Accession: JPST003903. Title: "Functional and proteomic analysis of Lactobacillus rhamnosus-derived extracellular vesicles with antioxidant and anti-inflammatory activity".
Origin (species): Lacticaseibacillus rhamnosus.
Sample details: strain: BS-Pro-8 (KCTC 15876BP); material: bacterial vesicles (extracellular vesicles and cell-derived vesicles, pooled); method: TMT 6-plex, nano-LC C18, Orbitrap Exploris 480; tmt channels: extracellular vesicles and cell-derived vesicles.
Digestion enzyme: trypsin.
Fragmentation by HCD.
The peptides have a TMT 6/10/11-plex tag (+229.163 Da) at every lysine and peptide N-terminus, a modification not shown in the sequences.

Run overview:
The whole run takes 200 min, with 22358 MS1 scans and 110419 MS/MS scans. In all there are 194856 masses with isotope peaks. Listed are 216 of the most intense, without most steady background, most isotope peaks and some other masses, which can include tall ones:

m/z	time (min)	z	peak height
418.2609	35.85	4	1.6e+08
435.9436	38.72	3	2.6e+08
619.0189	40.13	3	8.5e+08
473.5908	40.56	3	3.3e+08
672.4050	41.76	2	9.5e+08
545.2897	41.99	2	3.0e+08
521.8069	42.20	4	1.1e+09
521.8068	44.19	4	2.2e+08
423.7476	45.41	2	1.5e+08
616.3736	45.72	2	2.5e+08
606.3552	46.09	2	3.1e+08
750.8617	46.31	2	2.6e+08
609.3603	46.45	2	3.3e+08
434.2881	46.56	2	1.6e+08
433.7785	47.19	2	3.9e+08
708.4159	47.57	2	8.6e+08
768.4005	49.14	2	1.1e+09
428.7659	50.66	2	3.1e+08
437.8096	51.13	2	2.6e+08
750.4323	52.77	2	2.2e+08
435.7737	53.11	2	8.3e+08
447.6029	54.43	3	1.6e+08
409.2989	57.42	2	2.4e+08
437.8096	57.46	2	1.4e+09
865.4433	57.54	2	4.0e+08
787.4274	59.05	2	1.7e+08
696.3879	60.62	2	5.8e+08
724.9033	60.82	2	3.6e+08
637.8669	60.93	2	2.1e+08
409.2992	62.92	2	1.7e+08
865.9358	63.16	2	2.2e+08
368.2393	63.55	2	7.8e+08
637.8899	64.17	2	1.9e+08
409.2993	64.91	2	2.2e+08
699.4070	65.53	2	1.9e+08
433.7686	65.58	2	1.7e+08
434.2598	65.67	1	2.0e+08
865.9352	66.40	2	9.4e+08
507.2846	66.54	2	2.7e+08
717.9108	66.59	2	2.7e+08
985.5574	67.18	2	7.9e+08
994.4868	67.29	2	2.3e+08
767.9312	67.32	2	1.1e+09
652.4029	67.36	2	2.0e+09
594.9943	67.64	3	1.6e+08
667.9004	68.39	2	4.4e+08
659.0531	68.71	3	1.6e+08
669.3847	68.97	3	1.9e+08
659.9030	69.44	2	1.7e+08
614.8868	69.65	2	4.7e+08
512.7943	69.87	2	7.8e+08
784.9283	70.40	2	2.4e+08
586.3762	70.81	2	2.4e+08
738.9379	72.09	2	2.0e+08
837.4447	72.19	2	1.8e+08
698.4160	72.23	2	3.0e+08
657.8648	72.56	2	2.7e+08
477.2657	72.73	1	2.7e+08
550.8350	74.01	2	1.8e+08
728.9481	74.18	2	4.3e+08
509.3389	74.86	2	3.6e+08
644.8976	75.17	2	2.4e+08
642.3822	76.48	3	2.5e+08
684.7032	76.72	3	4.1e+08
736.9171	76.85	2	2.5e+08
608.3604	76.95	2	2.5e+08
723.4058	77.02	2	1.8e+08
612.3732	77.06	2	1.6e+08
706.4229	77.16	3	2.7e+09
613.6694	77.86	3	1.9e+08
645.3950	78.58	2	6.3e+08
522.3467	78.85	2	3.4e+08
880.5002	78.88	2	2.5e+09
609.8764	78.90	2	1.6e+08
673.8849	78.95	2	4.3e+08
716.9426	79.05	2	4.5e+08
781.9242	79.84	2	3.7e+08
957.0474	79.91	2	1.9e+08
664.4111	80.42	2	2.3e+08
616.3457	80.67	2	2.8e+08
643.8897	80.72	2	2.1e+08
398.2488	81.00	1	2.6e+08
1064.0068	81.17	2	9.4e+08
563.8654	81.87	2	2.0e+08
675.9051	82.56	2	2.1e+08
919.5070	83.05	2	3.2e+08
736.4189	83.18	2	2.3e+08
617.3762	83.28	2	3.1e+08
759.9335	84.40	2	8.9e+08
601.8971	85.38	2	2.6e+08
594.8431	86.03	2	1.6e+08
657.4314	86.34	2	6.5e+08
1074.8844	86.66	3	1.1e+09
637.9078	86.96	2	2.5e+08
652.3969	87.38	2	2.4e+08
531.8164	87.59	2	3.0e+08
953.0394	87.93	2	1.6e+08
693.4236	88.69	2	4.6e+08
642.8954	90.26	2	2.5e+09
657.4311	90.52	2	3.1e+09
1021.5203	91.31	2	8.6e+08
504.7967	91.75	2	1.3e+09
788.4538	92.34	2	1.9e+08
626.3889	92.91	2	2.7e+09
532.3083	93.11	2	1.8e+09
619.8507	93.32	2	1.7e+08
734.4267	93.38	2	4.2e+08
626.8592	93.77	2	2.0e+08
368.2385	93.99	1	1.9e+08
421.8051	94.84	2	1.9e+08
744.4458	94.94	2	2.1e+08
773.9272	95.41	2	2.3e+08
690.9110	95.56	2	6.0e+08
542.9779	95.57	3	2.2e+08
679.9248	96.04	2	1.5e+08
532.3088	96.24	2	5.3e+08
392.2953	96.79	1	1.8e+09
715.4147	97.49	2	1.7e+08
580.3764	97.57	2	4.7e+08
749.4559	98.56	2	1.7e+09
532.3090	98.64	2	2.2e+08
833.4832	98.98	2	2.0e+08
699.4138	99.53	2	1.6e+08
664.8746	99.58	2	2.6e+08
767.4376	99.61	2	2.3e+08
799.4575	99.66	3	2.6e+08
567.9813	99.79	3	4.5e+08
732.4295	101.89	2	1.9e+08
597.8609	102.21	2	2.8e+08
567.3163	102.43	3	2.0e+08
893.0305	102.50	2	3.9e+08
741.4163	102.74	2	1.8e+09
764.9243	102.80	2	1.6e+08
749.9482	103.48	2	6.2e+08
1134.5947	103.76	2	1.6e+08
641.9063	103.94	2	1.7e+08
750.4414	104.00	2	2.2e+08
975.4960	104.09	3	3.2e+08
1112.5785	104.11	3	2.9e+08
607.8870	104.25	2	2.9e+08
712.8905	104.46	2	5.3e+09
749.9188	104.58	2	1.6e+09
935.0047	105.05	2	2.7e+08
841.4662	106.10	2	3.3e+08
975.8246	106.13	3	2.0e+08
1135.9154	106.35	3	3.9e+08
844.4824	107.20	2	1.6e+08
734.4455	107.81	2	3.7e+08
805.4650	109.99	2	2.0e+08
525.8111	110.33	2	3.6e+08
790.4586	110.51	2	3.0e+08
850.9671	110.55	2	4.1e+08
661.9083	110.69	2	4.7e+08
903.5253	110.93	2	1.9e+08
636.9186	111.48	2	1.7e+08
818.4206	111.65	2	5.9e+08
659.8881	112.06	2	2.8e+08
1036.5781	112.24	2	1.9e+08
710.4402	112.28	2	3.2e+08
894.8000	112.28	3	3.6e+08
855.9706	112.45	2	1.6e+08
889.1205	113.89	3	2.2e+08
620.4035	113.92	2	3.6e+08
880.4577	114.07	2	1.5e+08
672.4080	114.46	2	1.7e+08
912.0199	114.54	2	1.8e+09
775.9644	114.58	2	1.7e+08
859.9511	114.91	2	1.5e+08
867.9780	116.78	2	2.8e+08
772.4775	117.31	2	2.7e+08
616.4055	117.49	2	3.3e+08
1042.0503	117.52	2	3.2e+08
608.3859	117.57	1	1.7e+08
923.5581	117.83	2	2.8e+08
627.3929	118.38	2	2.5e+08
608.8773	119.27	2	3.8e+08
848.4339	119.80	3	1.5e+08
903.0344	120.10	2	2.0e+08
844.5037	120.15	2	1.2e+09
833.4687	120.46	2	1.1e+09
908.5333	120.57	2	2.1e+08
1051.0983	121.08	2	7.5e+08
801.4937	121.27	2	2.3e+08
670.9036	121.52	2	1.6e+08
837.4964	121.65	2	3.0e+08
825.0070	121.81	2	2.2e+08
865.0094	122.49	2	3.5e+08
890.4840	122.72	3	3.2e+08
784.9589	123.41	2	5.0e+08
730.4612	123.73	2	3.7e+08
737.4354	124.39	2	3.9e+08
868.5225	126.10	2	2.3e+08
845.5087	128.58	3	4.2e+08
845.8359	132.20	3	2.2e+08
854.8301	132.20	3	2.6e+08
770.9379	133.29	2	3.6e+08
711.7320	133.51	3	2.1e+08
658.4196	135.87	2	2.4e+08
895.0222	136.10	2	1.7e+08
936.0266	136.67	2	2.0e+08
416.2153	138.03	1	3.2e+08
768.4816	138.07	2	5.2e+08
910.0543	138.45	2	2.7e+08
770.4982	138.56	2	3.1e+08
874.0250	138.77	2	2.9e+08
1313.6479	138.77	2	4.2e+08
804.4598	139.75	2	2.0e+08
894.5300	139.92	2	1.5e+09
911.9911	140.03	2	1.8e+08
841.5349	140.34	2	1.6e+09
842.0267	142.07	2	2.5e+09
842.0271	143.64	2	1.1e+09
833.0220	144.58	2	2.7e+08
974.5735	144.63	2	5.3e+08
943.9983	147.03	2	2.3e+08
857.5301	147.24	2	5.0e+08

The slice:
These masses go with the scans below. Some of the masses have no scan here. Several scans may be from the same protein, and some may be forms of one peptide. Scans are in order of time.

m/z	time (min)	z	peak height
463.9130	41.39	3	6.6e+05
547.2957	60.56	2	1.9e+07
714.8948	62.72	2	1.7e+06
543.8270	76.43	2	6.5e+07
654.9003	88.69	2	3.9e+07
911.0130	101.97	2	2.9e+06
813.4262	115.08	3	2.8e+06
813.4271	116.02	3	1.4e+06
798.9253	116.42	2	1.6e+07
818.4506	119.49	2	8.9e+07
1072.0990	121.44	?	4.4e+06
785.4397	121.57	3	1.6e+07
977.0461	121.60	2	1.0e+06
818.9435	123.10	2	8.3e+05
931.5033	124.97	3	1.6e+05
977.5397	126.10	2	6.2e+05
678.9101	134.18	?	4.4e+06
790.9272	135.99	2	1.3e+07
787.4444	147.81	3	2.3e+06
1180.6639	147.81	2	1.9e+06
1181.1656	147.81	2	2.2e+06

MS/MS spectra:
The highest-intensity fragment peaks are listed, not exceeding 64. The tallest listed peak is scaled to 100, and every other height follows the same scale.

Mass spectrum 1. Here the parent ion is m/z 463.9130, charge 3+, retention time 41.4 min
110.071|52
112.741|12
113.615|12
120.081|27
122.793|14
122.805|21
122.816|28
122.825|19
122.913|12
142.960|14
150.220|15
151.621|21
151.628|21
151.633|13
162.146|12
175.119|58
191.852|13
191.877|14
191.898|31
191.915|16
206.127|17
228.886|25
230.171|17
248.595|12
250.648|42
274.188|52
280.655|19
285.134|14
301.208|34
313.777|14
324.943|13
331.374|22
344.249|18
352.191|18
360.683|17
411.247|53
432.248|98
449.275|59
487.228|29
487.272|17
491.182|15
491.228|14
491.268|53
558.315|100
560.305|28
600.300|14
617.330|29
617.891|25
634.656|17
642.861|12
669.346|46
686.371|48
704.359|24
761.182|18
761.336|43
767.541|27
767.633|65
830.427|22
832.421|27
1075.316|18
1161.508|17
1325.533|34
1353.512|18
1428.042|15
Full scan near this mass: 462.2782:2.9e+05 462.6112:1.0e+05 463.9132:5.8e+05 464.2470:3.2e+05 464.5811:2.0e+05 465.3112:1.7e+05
Peak annotations:
175.119 y1 +R
274.188 y2 +V
411.247 y3 +H
206.127 y3++
558.315 y4 +F
686.371 y5 +Q
830.427 y7 +GS
301.208 b1 +A
432.248 b2 +M
560.305 b3 +Q
617.330 b4 +G
704.359 b5 +S
832.421 b6 +Q
669.346 y5-NH3
600.300 b4-NH3
285.134 internal-FH
110.071 Imm-H
120.081 Imm-F
230.171 intact tag
Match: AMQGSQFHVR, 0.99
Source protein: RNA methyltransferase (CYJ91_00875, A0AAP8J2J3)

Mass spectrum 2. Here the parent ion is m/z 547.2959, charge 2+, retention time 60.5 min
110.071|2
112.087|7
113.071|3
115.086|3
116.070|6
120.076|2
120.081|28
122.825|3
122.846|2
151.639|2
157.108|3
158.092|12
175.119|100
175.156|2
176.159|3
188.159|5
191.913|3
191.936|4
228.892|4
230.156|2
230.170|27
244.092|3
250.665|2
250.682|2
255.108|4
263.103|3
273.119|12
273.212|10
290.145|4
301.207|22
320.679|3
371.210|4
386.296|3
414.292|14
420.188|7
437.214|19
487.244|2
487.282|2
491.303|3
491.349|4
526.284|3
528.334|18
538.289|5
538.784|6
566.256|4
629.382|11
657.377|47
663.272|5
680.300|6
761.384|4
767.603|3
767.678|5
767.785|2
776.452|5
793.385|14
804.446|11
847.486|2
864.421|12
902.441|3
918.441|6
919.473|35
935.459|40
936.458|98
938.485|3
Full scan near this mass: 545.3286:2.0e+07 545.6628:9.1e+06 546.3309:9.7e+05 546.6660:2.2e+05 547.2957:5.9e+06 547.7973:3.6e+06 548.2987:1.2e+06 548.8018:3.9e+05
Peak annotations:
175.119 y1 +R
290.145 y2 +D
437.214 y3 +F
566.256 y4 +E
680.300 y5 +N
793.385 y6 +I
301.207 b1 +A
414.292 b2 +I
528.334 b3 +N
657.377 b4 +E
804.446 b5 +F
919.473 b6 +D
157.108 y1-H2O
158.092 y1-NH3
273.119 y2-NH3
420.188 y3-NH3
663.272 y5-NH3
902.441 b6-NH3
273.212 a1
386.296 a2
629.382 a4
776.452 a5
538.289 precursor-H2O++
538.784 precursor-NH3++
244.092 internal-NE
263.103 internal-FD
112.087 Imm-R-NH3
120.081 Imm-F
230.170 intact tag
Match: AINEFDR, 0.99
Source protein: Small ribosomal subunit protein bS6 (rpsF, A0A0E3CMN4)

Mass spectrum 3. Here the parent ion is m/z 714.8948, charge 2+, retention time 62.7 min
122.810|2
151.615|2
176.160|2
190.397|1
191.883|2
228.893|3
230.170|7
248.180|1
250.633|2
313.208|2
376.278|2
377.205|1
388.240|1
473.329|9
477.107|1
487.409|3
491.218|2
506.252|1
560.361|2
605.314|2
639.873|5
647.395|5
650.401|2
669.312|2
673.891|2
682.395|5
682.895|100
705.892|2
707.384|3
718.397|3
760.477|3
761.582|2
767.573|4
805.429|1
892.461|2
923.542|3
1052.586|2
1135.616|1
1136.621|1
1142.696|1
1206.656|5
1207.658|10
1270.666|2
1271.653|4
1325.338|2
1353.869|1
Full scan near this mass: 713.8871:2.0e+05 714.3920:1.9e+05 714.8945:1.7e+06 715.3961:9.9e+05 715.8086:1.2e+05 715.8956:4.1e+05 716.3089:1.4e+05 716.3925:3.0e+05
Peak annotations:
376.278 y1 +K
473.329 y2 +P
560.361 y3 +S
647.395 y4 +S
760.477 y5 +I
923.542 y6 +Y
1052.586 y7 +E
377.205 b1 +M(ox)
506.252 b2 +E
669.312 b3 +Y
605.314 b3-CH4SO
718.397 b4-CH4SO
805.429 b5-CH4SO
892.461 b6-CH4SO
682.895 precursor-CH4SO++
705.892 precursor-H2O++
230.170 intact tag
Match: M(ox)EYISSPK, 0.90
Source protein: RNA methyltransferase (CYJ91_00875, A0AAP8J2J3)

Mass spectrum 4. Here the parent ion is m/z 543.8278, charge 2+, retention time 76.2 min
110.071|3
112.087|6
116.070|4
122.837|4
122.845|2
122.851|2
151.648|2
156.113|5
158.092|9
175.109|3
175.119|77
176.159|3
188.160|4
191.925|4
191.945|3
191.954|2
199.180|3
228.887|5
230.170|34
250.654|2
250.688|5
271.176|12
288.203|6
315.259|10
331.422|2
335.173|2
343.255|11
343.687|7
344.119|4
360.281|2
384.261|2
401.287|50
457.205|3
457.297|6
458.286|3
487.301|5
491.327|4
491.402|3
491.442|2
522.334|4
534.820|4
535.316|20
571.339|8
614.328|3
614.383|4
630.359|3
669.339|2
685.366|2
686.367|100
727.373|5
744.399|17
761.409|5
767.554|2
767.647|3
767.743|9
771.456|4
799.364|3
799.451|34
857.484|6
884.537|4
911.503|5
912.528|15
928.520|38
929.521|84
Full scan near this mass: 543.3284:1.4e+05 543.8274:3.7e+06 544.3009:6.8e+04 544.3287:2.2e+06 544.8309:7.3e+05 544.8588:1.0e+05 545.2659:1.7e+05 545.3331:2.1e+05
Peak annotations:
175.119 y1 +R
288.203 y2 +L
401.287 y3 +I
630.359 y5 +ND
744.399 y6 +N
343.255 b1 +I
457.297 b2 +N
571.339 b3 +N
686.367 b4 +D
799.451 b5 +I
912.528 b6 +L
158.092 y1-NH3
271.176 y2-NH3
384.261 y3-NH3
727.373 y6-NH3
669.339 b4-NH3
315.259 a1
771.456 a5
884.537 a6
534.820 precursor-H2O++
535.316 precursor-NH3++
344.119 internal-NND
457.205 internal-NNDI
112.087 Imm-R-NH3
230.170 intact tag
Match: INNDILR, 0.99
Source protein: Small ribosomal subunit protein bS6 (rpsF, A0A0E3CMN4)

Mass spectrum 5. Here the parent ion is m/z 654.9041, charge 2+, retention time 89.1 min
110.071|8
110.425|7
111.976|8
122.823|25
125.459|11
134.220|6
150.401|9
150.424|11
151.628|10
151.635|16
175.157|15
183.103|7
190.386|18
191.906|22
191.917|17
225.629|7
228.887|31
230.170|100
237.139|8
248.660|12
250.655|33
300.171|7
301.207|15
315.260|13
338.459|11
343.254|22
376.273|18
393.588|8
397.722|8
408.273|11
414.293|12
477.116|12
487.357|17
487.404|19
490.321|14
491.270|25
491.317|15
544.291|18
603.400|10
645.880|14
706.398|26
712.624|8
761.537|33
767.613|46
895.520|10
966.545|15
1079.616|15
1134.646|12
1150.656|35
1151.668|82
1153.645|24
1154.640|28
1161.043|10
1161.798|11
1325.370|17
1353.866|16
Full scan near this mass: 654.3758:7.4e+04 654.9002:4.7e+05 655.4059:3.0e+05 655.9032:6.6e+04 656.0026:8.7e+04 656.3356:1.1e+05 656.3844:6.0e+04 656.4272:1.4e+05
Peak annotations:
376.273 y1 +K
490.321 y2 +N
603.400 y3 +I
895.520 y5 +YE
966.545 y6 +A
343.254 b1 +L
414.293 b2 +A
706.398 b4 +YE
315.260 a1
230.170 intact tag
Match: LAYEINK, 0.90
Source protein: Small ribosomal subunit protein bS6 (rpsF, A0A0E3CMN4)

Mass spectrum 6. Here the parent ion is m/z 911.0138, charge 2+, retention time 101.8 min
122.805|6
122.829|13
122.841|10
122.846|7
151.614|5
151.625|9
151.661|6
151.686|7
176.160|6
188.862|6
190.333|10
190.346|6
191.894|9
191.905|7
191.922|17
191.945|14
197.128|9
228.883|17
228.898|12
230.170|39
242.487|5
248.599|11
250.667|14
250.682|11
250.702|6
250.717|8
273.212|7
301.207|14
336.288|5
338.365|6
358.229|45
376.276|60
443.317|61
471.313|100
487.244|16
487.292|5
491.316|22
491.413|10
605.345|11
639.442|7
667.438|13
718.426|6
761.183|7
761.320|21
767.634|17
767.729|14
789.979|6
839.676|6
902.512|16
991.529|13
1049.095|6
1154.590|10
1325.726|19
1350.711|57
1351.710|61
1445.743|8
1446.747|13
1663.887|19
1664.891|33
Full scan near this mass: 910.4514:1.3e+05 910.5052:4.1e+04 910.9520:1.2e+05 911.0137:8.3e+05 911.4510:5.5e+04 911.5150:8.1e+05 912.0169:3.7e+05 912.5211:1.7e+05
Peak annotations:
376.276 y1 +K
605.345 y3 +ND
718.426 y4 +L
991.529 y7 +GSE
1154.590 y8 +Y
1350.711 y10 +PV
301.207 b1 +A
358.229 b2 +G
471.313 b3 +I
667.438 b5 +PV
1445.743 b12
273.212 a1
443.317 a3
639.442 a5
197.128 internal-PV
230.170 intact tag
1351.710 y10 13C
1446.747 b12 13C
Match: AGIPVYGSELNDK, 0.99
Source protein: RNA methyltransferase (CYJ91_00875, A0AAP8J2J3)

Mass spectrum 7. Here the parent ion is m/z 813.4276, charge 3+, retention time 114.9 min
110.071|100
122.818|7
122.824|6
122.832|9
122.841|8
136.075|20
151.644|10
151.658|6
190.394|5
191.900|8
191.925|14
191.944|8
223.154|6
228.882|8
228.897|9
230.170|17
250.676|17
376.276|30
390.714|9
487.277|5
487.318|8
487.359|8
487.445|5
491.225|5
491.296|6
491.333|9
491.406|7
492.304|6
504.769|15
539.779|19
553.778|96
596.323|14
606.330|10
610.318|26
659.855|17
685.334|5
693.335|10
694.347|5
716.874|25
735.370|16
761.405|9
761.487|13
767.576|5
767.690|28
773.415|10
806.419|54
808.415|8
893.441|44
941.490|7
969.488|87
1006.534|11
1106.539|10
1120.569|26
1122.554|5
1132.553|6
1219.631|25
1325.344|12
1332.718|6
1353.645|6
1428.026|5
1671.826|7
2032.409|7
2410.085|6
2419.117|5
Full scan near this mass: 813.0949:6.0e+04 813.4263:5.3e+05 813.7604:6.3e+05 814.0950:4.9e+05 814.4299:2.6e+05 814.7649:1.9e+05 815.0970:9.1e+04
Peak annotations:
376.276 y1 +K
606.330 y3 +DD
735.370 y4 +E
893.441 y6 +SA
1006.534 y7 +L
1120.569 y8 +N
1332.718 y10 +IV
693.335 b4
806.419 b5 +L
969.488 b6 +Y
1106.539 b7 +H
553.778 b7++
1219.631 b8 +I
610.318 b8++
659.855 b9++ +V
716.874 b10++ +N
773.415 b11++ +L
808.415 b12-NH3++
941.490 a6
110.071 Imm-H
136.075 Imm-Y
230.170 intact tag
Match: YNEGLYHIVNLSAEDDK, 0.99
Source protein: Small ribosomal subunit protein bS6 (rpsF, A0A0E3CMN4)

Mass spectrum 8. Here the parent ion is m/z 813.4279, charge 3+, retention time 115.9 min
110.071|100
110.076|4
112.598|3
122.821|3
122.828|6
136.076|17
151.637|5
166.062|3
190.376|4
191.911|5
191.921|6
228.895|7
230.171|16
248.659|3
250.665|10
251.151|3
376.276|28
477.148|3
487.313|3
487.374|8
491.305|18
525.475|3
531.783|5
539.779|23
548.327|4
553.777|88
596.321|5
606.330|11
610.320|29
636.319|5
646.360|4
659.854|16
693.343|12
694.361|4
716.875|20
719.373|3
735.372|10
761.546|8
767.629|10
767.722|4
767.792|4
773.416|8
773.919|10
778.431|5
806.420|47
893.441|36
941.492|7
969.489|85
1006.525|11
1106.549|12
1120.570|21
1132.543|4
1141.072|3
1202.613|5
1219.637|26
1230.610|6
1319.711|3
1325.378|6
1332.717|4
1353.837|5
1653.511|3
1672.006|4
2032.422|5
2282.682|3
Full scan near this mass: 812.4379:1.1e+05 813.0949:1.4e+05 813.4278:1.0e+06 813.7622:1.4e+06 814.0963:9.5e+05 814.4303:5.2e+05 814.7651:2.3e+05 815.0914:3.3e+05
The same precursor as scan 7. Recurring here: that scan's b11++, y1, y3, y4, y6, y7, y8 and y10.
Peak annotations:
376.276 y1 +K
491.305 y2 +D
606.330 y3 +D
735.372 y4 +E
893.441 y6 +SA
1006.525 y7 +L
1120.570 y8 +N
1332.717 y10 +IV
636.319 b3 +YNE
693.343 b4 +G
806.420 b5 +L
969.489 b6 +Y
1106.549 b7 +H
553.777 b7++
1219.637 b8 +I
610.320 b8++
659.854 b9++ +V
716.875 b10++ +N
773.416 b11++ +L
1202.613 b8-NH3
778.431 a5
941.492 a6
251.151 internal-HI
110.071 Imm-H
136.076 Imm-Y
230.171 intact tag
773.919 b11++ 13C
Match: YNEGLYHIVNLSAEDDK, 0.99
Source protein: Small ribosomal subunit protein bS6 (rpsF, A0A0E3CMN4)

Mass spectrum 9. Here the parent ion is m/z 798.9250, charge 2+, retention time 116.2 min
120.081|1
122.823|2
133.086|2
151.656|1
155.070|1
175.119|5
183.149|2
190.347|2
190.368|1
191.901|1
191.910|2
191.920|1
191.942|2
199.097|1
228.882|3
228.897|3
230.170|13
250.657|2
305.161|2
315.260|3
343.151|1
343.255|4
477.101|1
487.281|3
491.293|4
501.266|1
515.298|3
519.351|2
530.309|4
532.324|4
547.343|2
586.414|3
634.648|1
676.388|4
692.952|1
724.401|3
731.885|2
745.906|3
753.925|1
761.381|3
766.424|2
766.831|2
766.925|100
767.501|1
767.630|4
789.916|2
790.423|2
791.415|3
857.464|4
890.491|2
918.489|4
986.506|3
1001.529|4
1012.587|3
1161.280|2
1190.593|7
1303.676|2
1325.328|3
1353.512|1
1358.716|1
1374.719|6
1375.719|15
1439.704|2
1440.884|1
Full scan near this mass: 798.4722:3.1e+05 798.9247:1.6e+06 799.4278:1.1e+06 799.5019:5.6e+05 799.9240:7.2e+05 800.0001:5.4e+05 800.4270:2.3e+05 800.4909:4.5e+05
Peak annotations:
175.119 y1 +R
532.324 y4 +PLF
343.255 b1 +L
547.343 b3 +GF
676.388 b4 +E
790.423 b6 +GG
918.489 b7 +Q
305.161 y2-NH3
515.298 y4-NH3
857.464 y8-CH4SO
986.506 y9-CH4SO
1190.593 y11-CH4SO
1001.529 b8-CH4SO
315.260 a1
519.351 a3
890.491 a7
766.925 precursor-CH4SO++
789.916 precursor-H2O++
120.081 Imm-F
230.170 intact tag
Match: LGFEGGQM(ox)PLFR, 0.90
Source protein: Large ribosomal subunit protein uL15 (rplO, A0A0E3CNH0)

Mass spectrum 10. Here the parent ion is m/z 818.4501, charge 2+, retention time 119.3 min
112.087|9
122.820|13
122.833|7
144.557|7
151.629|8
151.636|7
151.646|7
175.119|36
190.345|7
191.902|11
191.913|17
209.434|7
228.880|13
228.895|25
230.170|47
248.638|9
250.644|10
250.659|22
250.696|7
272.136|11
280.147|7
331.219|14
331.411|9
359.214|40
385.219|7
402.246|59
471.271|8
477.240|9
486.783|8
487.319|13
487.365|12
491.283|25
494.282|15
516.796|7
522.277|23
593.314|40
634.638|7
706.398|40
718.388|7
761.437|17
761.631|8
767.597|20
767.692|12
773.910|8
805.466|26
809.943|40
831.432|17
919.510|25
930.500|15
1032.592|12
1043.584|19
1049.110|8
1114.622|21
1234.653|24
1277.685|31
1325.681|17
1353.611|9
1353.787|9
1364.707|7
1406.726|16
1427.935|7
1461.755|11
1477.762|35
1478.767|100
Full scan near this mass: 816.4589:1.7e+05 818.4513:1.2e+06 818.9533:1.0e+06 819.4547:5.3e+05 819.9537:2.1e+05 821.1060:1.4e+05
Peak annotations:
175.119 y1 +R
402.246 y3 +LN
831.432 y7
930.500 y8 +V
1043.584 y9 +I
1114.622 y10 +A
1277.685 y11 +Y
359.214 b1 +E
522.277 b2 +Y
593.314 b3 +A
706.398 b4 +I
805.466 b5 +V
919.510 b6 +N
1032.592 b7 +L
1234.653 b9 +SD
272.136 y2-NH3
385.219 y3-NH3
331.219 a1
494.282 a2
809.943 precursor-NH3++
112.087 Imm-R-NH3
230.170 intact tag
Match: EYAIVNLSDLNR, 0.99
Source protein: Large ribosomal subunit protein uL15 (rplO, A0A0E3CNH0)

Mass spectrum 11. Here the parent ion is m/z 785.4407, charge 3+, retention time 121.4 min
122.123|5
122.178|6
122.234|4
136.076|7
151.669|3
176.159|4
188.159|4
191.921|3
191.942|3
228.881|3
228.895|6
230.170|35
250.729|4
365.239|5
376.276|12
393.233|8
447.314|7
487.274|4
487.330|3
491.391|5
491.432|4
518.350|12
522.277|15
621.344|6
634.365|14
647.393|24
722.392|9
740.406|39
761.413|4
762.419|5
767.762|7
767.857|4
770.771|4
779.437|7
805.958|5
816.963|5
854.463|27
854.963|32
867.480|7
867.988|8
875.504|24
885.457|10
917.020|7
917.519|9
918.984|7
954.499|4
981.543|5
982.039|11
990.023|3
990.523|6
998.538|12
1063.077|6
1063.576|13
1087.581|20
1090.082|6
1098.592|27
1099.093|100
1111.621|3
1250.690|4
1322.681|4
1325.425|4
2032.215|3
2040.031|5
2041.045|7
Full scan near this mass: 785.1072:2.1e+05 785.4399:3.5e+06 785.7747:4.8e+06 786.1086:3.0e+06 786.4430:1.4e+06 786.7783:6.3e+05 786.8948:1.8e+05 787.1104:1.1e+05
Peak annotations:
376.276 y1 +K
447.314 y2 +A
518.350 y3 +A
647.393 y4 +E
762.419 y5 +D
875.504 y6 +L
990.523 y7 +D
1087.581 y8 +P
816.963 y12++
867.480 y13++ +T
917.020 y14++ +V
981.543 y15++ +E
393.233 b1 +Y
522.277 b2 +E
621.344 b3 +V
722.392 b4 +T
885.457 b5 +Y
998.538 b6 +I
1111.621 b7 +I
634.365 b8++ +R
740.406 b10++ +PD
854.463 b12++ +LD
918.984 b13++ +E
954.499 b14++ +A
990.023 b15++ +A
1250.690 b8-NH3
365.239 a1
779.437 precursor-H2O+++
136.076 Imm-Y
230.170 intact tag
854.963 b12++ 13C
867.988 y13++ 13C
917.519 y14++ 13C
982.039 y15++ 13C
Match: YEVTYIIRPDLDEAAK, 0.99
Source protein: Small ribosomal subunit protein bS6 (rpsF, A0A0E3CMN4)

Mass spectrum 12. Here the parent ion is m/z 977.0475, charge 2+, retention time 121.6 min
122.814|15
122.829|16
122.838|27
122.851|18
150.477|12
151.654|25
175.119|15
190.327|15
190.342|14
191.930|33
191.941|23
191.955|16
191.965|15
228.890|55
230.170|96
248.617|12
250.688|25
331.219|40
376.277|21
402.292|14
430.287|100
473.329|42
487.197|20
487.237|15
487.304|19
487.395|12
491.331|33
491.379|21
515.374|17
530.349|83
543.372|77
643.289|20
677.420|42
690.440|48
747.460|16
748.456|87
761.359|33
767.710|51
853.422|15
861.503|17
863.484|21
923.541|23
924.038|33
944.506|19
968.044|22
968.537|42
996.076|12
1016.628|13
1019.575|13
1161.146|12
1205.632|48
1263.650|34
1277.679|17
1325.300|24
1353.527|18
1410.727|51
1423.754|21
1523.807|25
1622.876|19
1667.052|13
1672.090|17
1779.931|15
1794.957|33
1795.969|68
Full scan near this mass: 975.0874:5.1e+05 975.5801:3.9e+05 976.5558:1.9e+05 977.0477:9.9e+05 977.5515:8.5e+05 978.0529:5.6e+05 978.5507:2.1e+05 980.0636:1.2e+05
Peak annotations:
376.277 y1 +K
473.329 y2 +P
530.349 y3 +G
677.420 y4 +F
748.456 y5 +A
863.484 y6 +D
1263.650 y11
1410.727 y12 +F
1523.807 y13 +I
1622.876 y14 +V
331.219 b1 +T
430.287 b2 +V
543.372 b3 +I
690.440 b4 +F
747.460 b5 +G
861.503 b6 +N
1019.575 b8 +GT
1205.632 b10 +AD
1423.754 b12 +AF
402.292 a2
515.374 a3
968.044 precursor-H2O++
968.537 precursor-NH3++
230.170 intact tag
Match: TVIFGNGTADAFGPK, 0.99
Source protein: RNA methyltransferase (CYJ91_00875, A0AAP8J2J3)

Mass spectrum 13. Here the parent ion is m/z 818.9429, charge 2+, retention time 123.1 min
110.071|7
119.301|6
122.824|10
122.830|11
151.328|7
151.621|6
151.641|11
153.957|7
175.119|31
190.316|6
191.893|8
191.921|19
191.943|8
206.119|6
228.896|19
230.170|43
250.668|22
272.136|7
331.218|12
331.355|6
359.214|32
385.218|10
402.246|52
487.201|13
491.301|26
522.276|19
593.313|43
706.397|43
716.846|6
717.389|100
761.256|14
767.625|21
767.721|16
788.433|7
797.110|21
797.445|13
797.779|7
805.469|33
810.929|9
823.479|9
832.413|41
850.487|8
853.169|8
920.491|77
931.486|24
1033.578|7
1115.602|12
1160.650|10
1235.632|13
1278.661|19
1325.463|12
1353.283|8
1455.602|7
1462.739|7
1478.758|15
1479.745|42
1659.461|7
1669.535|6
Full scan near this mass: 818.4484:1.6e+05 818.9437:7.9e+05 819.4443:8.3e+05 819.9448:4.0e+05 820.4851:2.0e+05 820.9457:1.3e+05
Relative to scan 10, the neutral mass is about 0.99 Da heavier. The peaks in common include scan 10's b1, b2, b3, b4, b5, y1 and y3. Moved by the same mass: that scan's b6 to 920.491, b7 to 1033.578, b9 to 1235.632, y7 to 832.413, y8 to 931.486.
Peak annotations:
175.119 y1 +R
402.246 y3 +LN
717.389 y6 +LSD
832.413 y7 +N(deam)
931.486 y8 +V
1115.602 y10 +AI
1278.661 y11 +Y
359.214 b1 +E
522.276 b2 +Y
593.313 b3 +A
706.397 b4 +I
805.469 b5 +V
920.491 b6 +N(deam)
1033.578 b7 +L
1235.632 b9 +SD
272.136 y2-NH3
385.218 y3-NH3
331.218 a1
230.170 intact tag
Match: EYAIVN(deam)LSDLNR, 0.99
Source protein: Large ribosomal subunit protein uL15 (rplO, A0A0E3CNH0)

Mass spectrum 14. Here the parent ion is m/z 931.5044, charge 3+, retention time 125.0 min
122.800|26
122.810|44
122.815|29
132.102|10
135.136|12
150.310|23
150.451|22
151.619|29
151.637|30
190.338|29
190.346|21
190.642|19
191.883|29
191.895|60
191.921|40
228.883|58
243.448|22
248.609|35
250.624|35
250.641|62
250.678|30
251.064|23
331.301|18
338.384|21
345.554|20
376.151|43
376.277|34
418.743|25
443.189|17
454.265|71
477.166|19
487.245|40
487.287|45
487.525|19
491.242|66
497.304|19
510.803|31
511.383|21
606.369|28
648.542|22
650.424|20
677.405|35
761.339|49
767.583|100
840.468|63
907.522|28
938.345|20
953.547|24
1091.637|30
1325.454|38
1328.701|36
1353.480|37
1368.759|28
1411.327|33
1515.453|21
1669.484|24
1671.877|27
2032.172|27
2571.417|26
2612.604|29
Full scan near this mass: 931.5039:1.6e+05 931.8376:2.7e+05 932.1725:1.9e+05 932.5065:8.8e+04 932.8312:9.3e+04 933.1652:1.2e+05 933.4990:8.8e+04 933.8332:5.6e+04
Peak annotations:
376.277 y1 +K
606.369 y3 +TE
677.405 y4 +A
840.468 y5 +Y
953.547 y6 +I
1328.701 y9 +PYD
418.743 b5++
907.522 b6 +A
454.265 b6++
510.803 b7++ +L
1091.637 b8 +A
376.151 internal-PYD
Match: HLVQEALASGQTPYDIYATEK, 0.99
Source protein: RNA methyltransferase (CYJ91_00875, A0AAP8J2J3)

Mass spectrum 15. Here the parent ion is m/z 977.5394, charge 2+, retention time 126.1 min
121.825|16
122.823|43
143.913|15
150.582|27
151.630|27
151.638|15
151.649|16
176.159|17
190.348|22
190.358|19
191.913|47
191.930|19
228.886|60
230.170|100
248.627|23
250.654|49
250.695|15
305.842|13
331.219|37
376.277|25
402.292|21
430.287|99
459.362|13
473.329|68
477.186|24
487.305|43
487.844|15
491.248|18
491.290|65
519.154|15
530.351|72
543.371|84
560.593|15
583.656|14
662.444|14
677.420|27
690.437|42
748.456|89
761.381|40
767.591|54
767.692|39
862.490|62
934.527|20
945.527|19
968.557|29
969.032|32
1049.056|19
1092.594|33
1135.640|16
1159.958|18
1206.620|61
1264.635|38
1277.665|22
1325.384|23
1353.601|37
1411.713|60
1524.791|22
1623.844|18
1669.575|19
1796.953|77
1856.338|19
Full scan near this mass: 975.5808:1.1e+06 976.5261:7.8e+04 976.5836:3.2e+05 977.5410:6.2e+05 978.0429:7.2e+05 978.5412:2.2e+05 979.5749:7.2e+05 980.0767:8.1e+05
Relative to scan 12, this peptide measures about 0.98 Da heavier. Recurring here: scan 12's b2, b3, b4, y1, y2, y3, y4 and y5. Shifted by that mass: scan 12's b6 to 862.490, b10 to 1206.620, y11 to 1264.635, y12 to 1411.713, y13 to 1524.791.
Peak annotations:
376.277 y1 +K
473.329 y2 +P
530.351 y3 +G
677.420 y4 +F
748.456 y5 +A
934.527 y7 +AD
1092.594 y9 +GT
1264.635 y11 +GN(deam)
1411.713 y12 +F
1524.791 y13 +I
331.219 b1 +T
430.287 b2 +V
543.371 b3 +I
690.437 b4 +F
862.490 b6 +GN(deam)
1206.620 b10
1277.665 b11 +A
402.292 a2
662.444 a4
969.032 precursor-NH3++
230.170 intact tag
Match: TVIFGN(deam)GTADAFGPK, 0.99
Source protein: RNA methyltransferase (CYJ91_00875, A0AAP8J2J3)

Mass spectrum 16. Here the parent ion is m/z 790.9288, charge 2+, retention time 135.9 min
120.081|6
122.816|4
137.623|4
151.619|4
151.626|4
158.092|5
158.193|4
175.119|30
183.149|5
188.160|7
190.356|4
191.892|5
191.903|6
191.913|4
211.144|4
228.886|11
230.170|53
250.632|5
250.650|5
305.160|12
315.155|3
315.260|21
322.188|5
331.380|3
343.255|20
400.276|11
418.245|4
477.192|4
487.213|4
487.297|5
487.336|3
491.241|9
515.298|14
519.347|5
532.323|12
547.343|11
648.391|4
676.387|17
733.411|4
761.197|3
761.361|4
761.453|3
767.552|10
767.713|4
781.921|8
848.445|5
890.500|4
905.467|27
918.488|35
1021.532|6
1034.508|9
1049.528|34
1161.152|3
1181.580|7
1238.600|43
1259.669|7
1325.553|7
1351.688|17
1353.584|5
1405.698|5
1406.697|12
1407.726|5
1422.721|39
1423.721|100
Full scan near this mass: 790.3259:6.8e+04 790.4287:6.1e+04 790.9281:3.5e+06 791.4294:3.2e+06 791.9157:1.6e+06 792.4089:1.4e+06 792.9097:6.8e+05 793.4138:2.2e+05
Against scan 9, the neutral mass is about 15.99 Da lighter. The peaks in common include that scan's b1, b3, b4, b7, y1 and y4.
Peak annotations:
175.119 y1 +R
322.188 y2 +F
532.323 y4 +PL
848.445 y7 +GQM
905.467 y8 +G
1034.508 y9 +E
1181.580 y10 +F
1238.600 y11 +G
343.255 b1 +L
400.276 b2 +G
547.343 b3 +F
676.387 b4 +E
733.411 b5 +G
918.488 b7 +GQ
1049.528 b8 +M
1259.669 b10 +PL
158.092 y1-NH3
305.160 y2-NH3
418.245 y3-NH3
515.298 y4-NH3
315.260 a1
519.347 a3
648.391 a4
1021.532 a8
781.921 precursor-H2O++
183.149 internal-PL-CO
211.144 internal-PL
120.081 Imm-F
230.170 intact tag
Match: LGFEGGQMPLFR, 0.99
Source protein: Large ribosomal subunit protein uL15 (rplO, A0A0E3CNH0)

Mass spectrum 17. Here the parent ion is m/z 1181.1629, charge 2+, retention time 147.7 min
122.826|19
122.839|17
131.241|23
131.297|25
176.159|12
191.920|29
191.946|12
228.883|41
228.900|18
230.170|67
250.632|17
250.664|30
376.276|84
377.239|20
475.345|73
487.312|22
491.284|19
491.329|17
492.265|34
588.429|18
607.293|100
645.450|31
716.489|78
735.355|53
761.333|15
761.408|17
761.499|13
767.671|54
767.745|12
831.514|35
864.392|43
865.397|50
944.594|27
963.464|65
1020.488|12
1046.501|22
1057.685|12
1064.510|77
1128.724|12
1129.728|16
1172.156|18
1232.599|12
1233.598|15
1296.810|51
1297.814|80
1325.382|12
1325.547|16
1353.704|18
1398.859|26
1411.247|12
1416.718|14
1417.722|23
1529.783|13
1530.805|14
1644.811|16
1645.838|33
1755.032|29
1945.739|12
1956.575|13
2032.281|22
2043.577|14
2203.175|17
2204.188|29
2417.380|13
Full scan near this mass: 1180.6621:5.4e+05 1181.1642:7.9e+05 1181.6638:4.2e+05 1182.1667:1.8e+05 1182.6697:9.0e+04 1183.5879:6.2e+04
Peak annotations:
376.276 y1 +K
475.345 y2 +V
588.429 y3 +I
645.450 y4 +G
716.489 y5 +A
831.514 y6 +D
944.594 y7 +I
1057.685 y8 +L
1128.724 y9 +A
1296.810 y11 +PA
377.239 b1 +F
492.265 b2 +D
607.293 b3 +D
735.355 b5 +GA
864.392 b6 +E
963.464 b7 +V
1064.510 b8 +T
1232.599 b10 +PA
1416.718 b12 +AL
1046.501 b8-H2O
1172.156 precursor-NH3++
230.170 intact tag
865.397 b6 13C
1129.728 y9 13C
1233.598 b10 13C
1297.814 y11 13C
1417.722 b12 13C
Match: FDDGAEVTPAALIDAGIVK selected as M+1, 0.99
Source protein: Large ribosomal subunit protein uL15 (rplO, A0A0E3CNH0)

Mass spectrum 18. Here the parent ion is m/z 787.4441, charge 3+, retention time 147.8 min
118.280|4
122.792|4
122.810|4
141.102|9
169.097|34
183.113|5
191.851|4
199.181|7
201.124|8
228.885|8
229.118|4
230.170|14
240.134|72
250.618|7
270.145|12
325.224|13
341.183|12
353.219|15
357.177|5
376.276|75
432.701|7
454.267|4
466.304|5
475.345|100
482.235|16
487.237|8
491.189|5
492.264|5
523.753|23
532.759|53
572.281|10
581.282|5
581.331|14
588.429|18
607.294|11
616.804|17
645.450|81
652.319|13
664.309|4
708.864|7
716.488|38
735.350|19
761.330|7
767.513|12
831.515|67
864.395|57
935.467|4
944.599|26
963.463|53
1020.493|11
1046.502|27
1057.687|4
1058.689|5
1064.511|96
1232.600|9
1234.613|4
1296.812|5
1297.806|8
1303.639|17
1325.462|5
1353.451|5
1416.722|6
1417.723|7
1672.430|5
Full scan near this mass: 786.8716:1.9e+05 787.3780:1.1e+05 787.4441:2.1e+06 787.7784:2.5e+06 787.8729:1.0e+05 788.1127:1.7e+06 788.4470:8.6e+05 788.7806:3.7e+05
Peak annotations:
376.276 y1 +K
475.345 y2 +V
588.429 y3 +I
645.450 y4 +G
716.488 y5 +A
831.515 y6 +D
944.599 y7 +I
1057.687 y8 +L
1296.812 y11 +PAA
492.264 b2 +FD
607.294 b3 +D
664.309 b4 +G
735.350 b5 +A
864.395 b6 +E
963.463 b7 +V
1064.511 b8 +T
1232.600 b10 +PA
1303.639 b11 +A
1416.722 b12 +L
1046.502 b8-H2O
935.467 a7
141.102 internal-PA-CO
169.097 internal-PA
183.113 internal-VT-H2O
201.124 internal-VT
229.118 internal-EV
240.134 internal-PAA
270.145 internal-TPA
341.183 internal-TPAA
353.219 internal-PAAL
357.177 internal-GAEV
466.304 internal-PAALI
581.331 internal-PAALID
230.170 intact tag
1297.806 y11 13C
1417.723 b12 13C
Match: FDDGAEVTPAALIDAGIVK, 0.99
Source protein: Large ribosomal subunit protein uL15 (rplO, A0A0E3CNH0)

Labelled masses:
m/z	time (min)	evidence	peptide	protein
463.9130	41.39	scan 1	AMQGSQFHVR	RNA methyltransferase (A0AAP8J2J3)
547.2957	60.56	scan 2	AINEFDR	rpsF
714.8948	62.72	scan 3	M(ox)EYISSPK	RNA methyltransferase (A0AAP8J2J3)
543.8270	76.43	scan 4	INNDILR	rpsF
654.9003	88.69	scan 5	LAYEINK	rpsF
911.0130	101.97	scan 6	AGIPVYGSELNDK	RNA methyltransferase (A0AAP8J2J3)
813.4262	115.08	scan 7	YNEGLYHIVNLSAEDDK	rpsF
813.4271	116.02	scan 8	YNEGLYHIVNLSAEDDK	rpsF
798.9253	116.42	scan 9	LGFEGGQM(ox)PLFR	rplO
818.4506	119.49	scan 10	EYAIVNLSDLNR	rplO
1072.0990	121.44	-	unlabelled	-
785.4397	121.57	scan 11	YEVTYIIRPDLDEAAK	rpsF
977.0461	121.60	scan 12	TVIFGNGTADAFGPK	RNA methyltransferase (A0AAP8J2J3)
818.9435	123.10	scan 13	EYAIVN(deam)LSDLNR	rplO
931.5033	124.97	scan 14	HLVQEALASGQTPYDIYATEK	RNA methyltransferase (A0AAP8J2J3)
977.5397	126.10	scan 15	TVIFGN(deam)GTADAFGPK	RNA methyltransferase (A0AAP8J2J3)
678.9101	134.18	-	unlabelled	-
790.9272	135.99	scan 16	LGFEGGQMPLFR	rplO
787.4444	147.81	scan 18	FDDGAEVTPAALIDAGIVK	rplO
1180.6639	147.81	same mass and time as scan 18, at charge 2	FDDGAEVTPAALIDAGIVK	rplO
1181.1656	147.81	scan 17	FDDGAEVTPAALIDAGIVK selected as M+1	rplO

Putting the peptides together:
- Scans 1, 3, 6, 12, 14 and 15: 5 peptides of RNA methyltransferase (CYJ91_00875, A0AAP8J2J3). These scans cover residues 1-8, 36-56, 135-149, 153-162 and 178-190 of its 253 residues.
- Scans 2, 4, 5, 7, 8 and 11: 5 peptides of Small ribosomal subunit protein bS6 (rpsF, A0A0E3CMN4). These scans cover residues 6-21, 50-80 and 84-90 of its 98 residues.
- Scans 9, 10, 13, 16, 17 and 18: 3 peptides of Large ribosomal subunit protein uL15 (rplO, A0A0E3CNH0). These scans cover residues 48-59 and 73-103 of its 146 residues.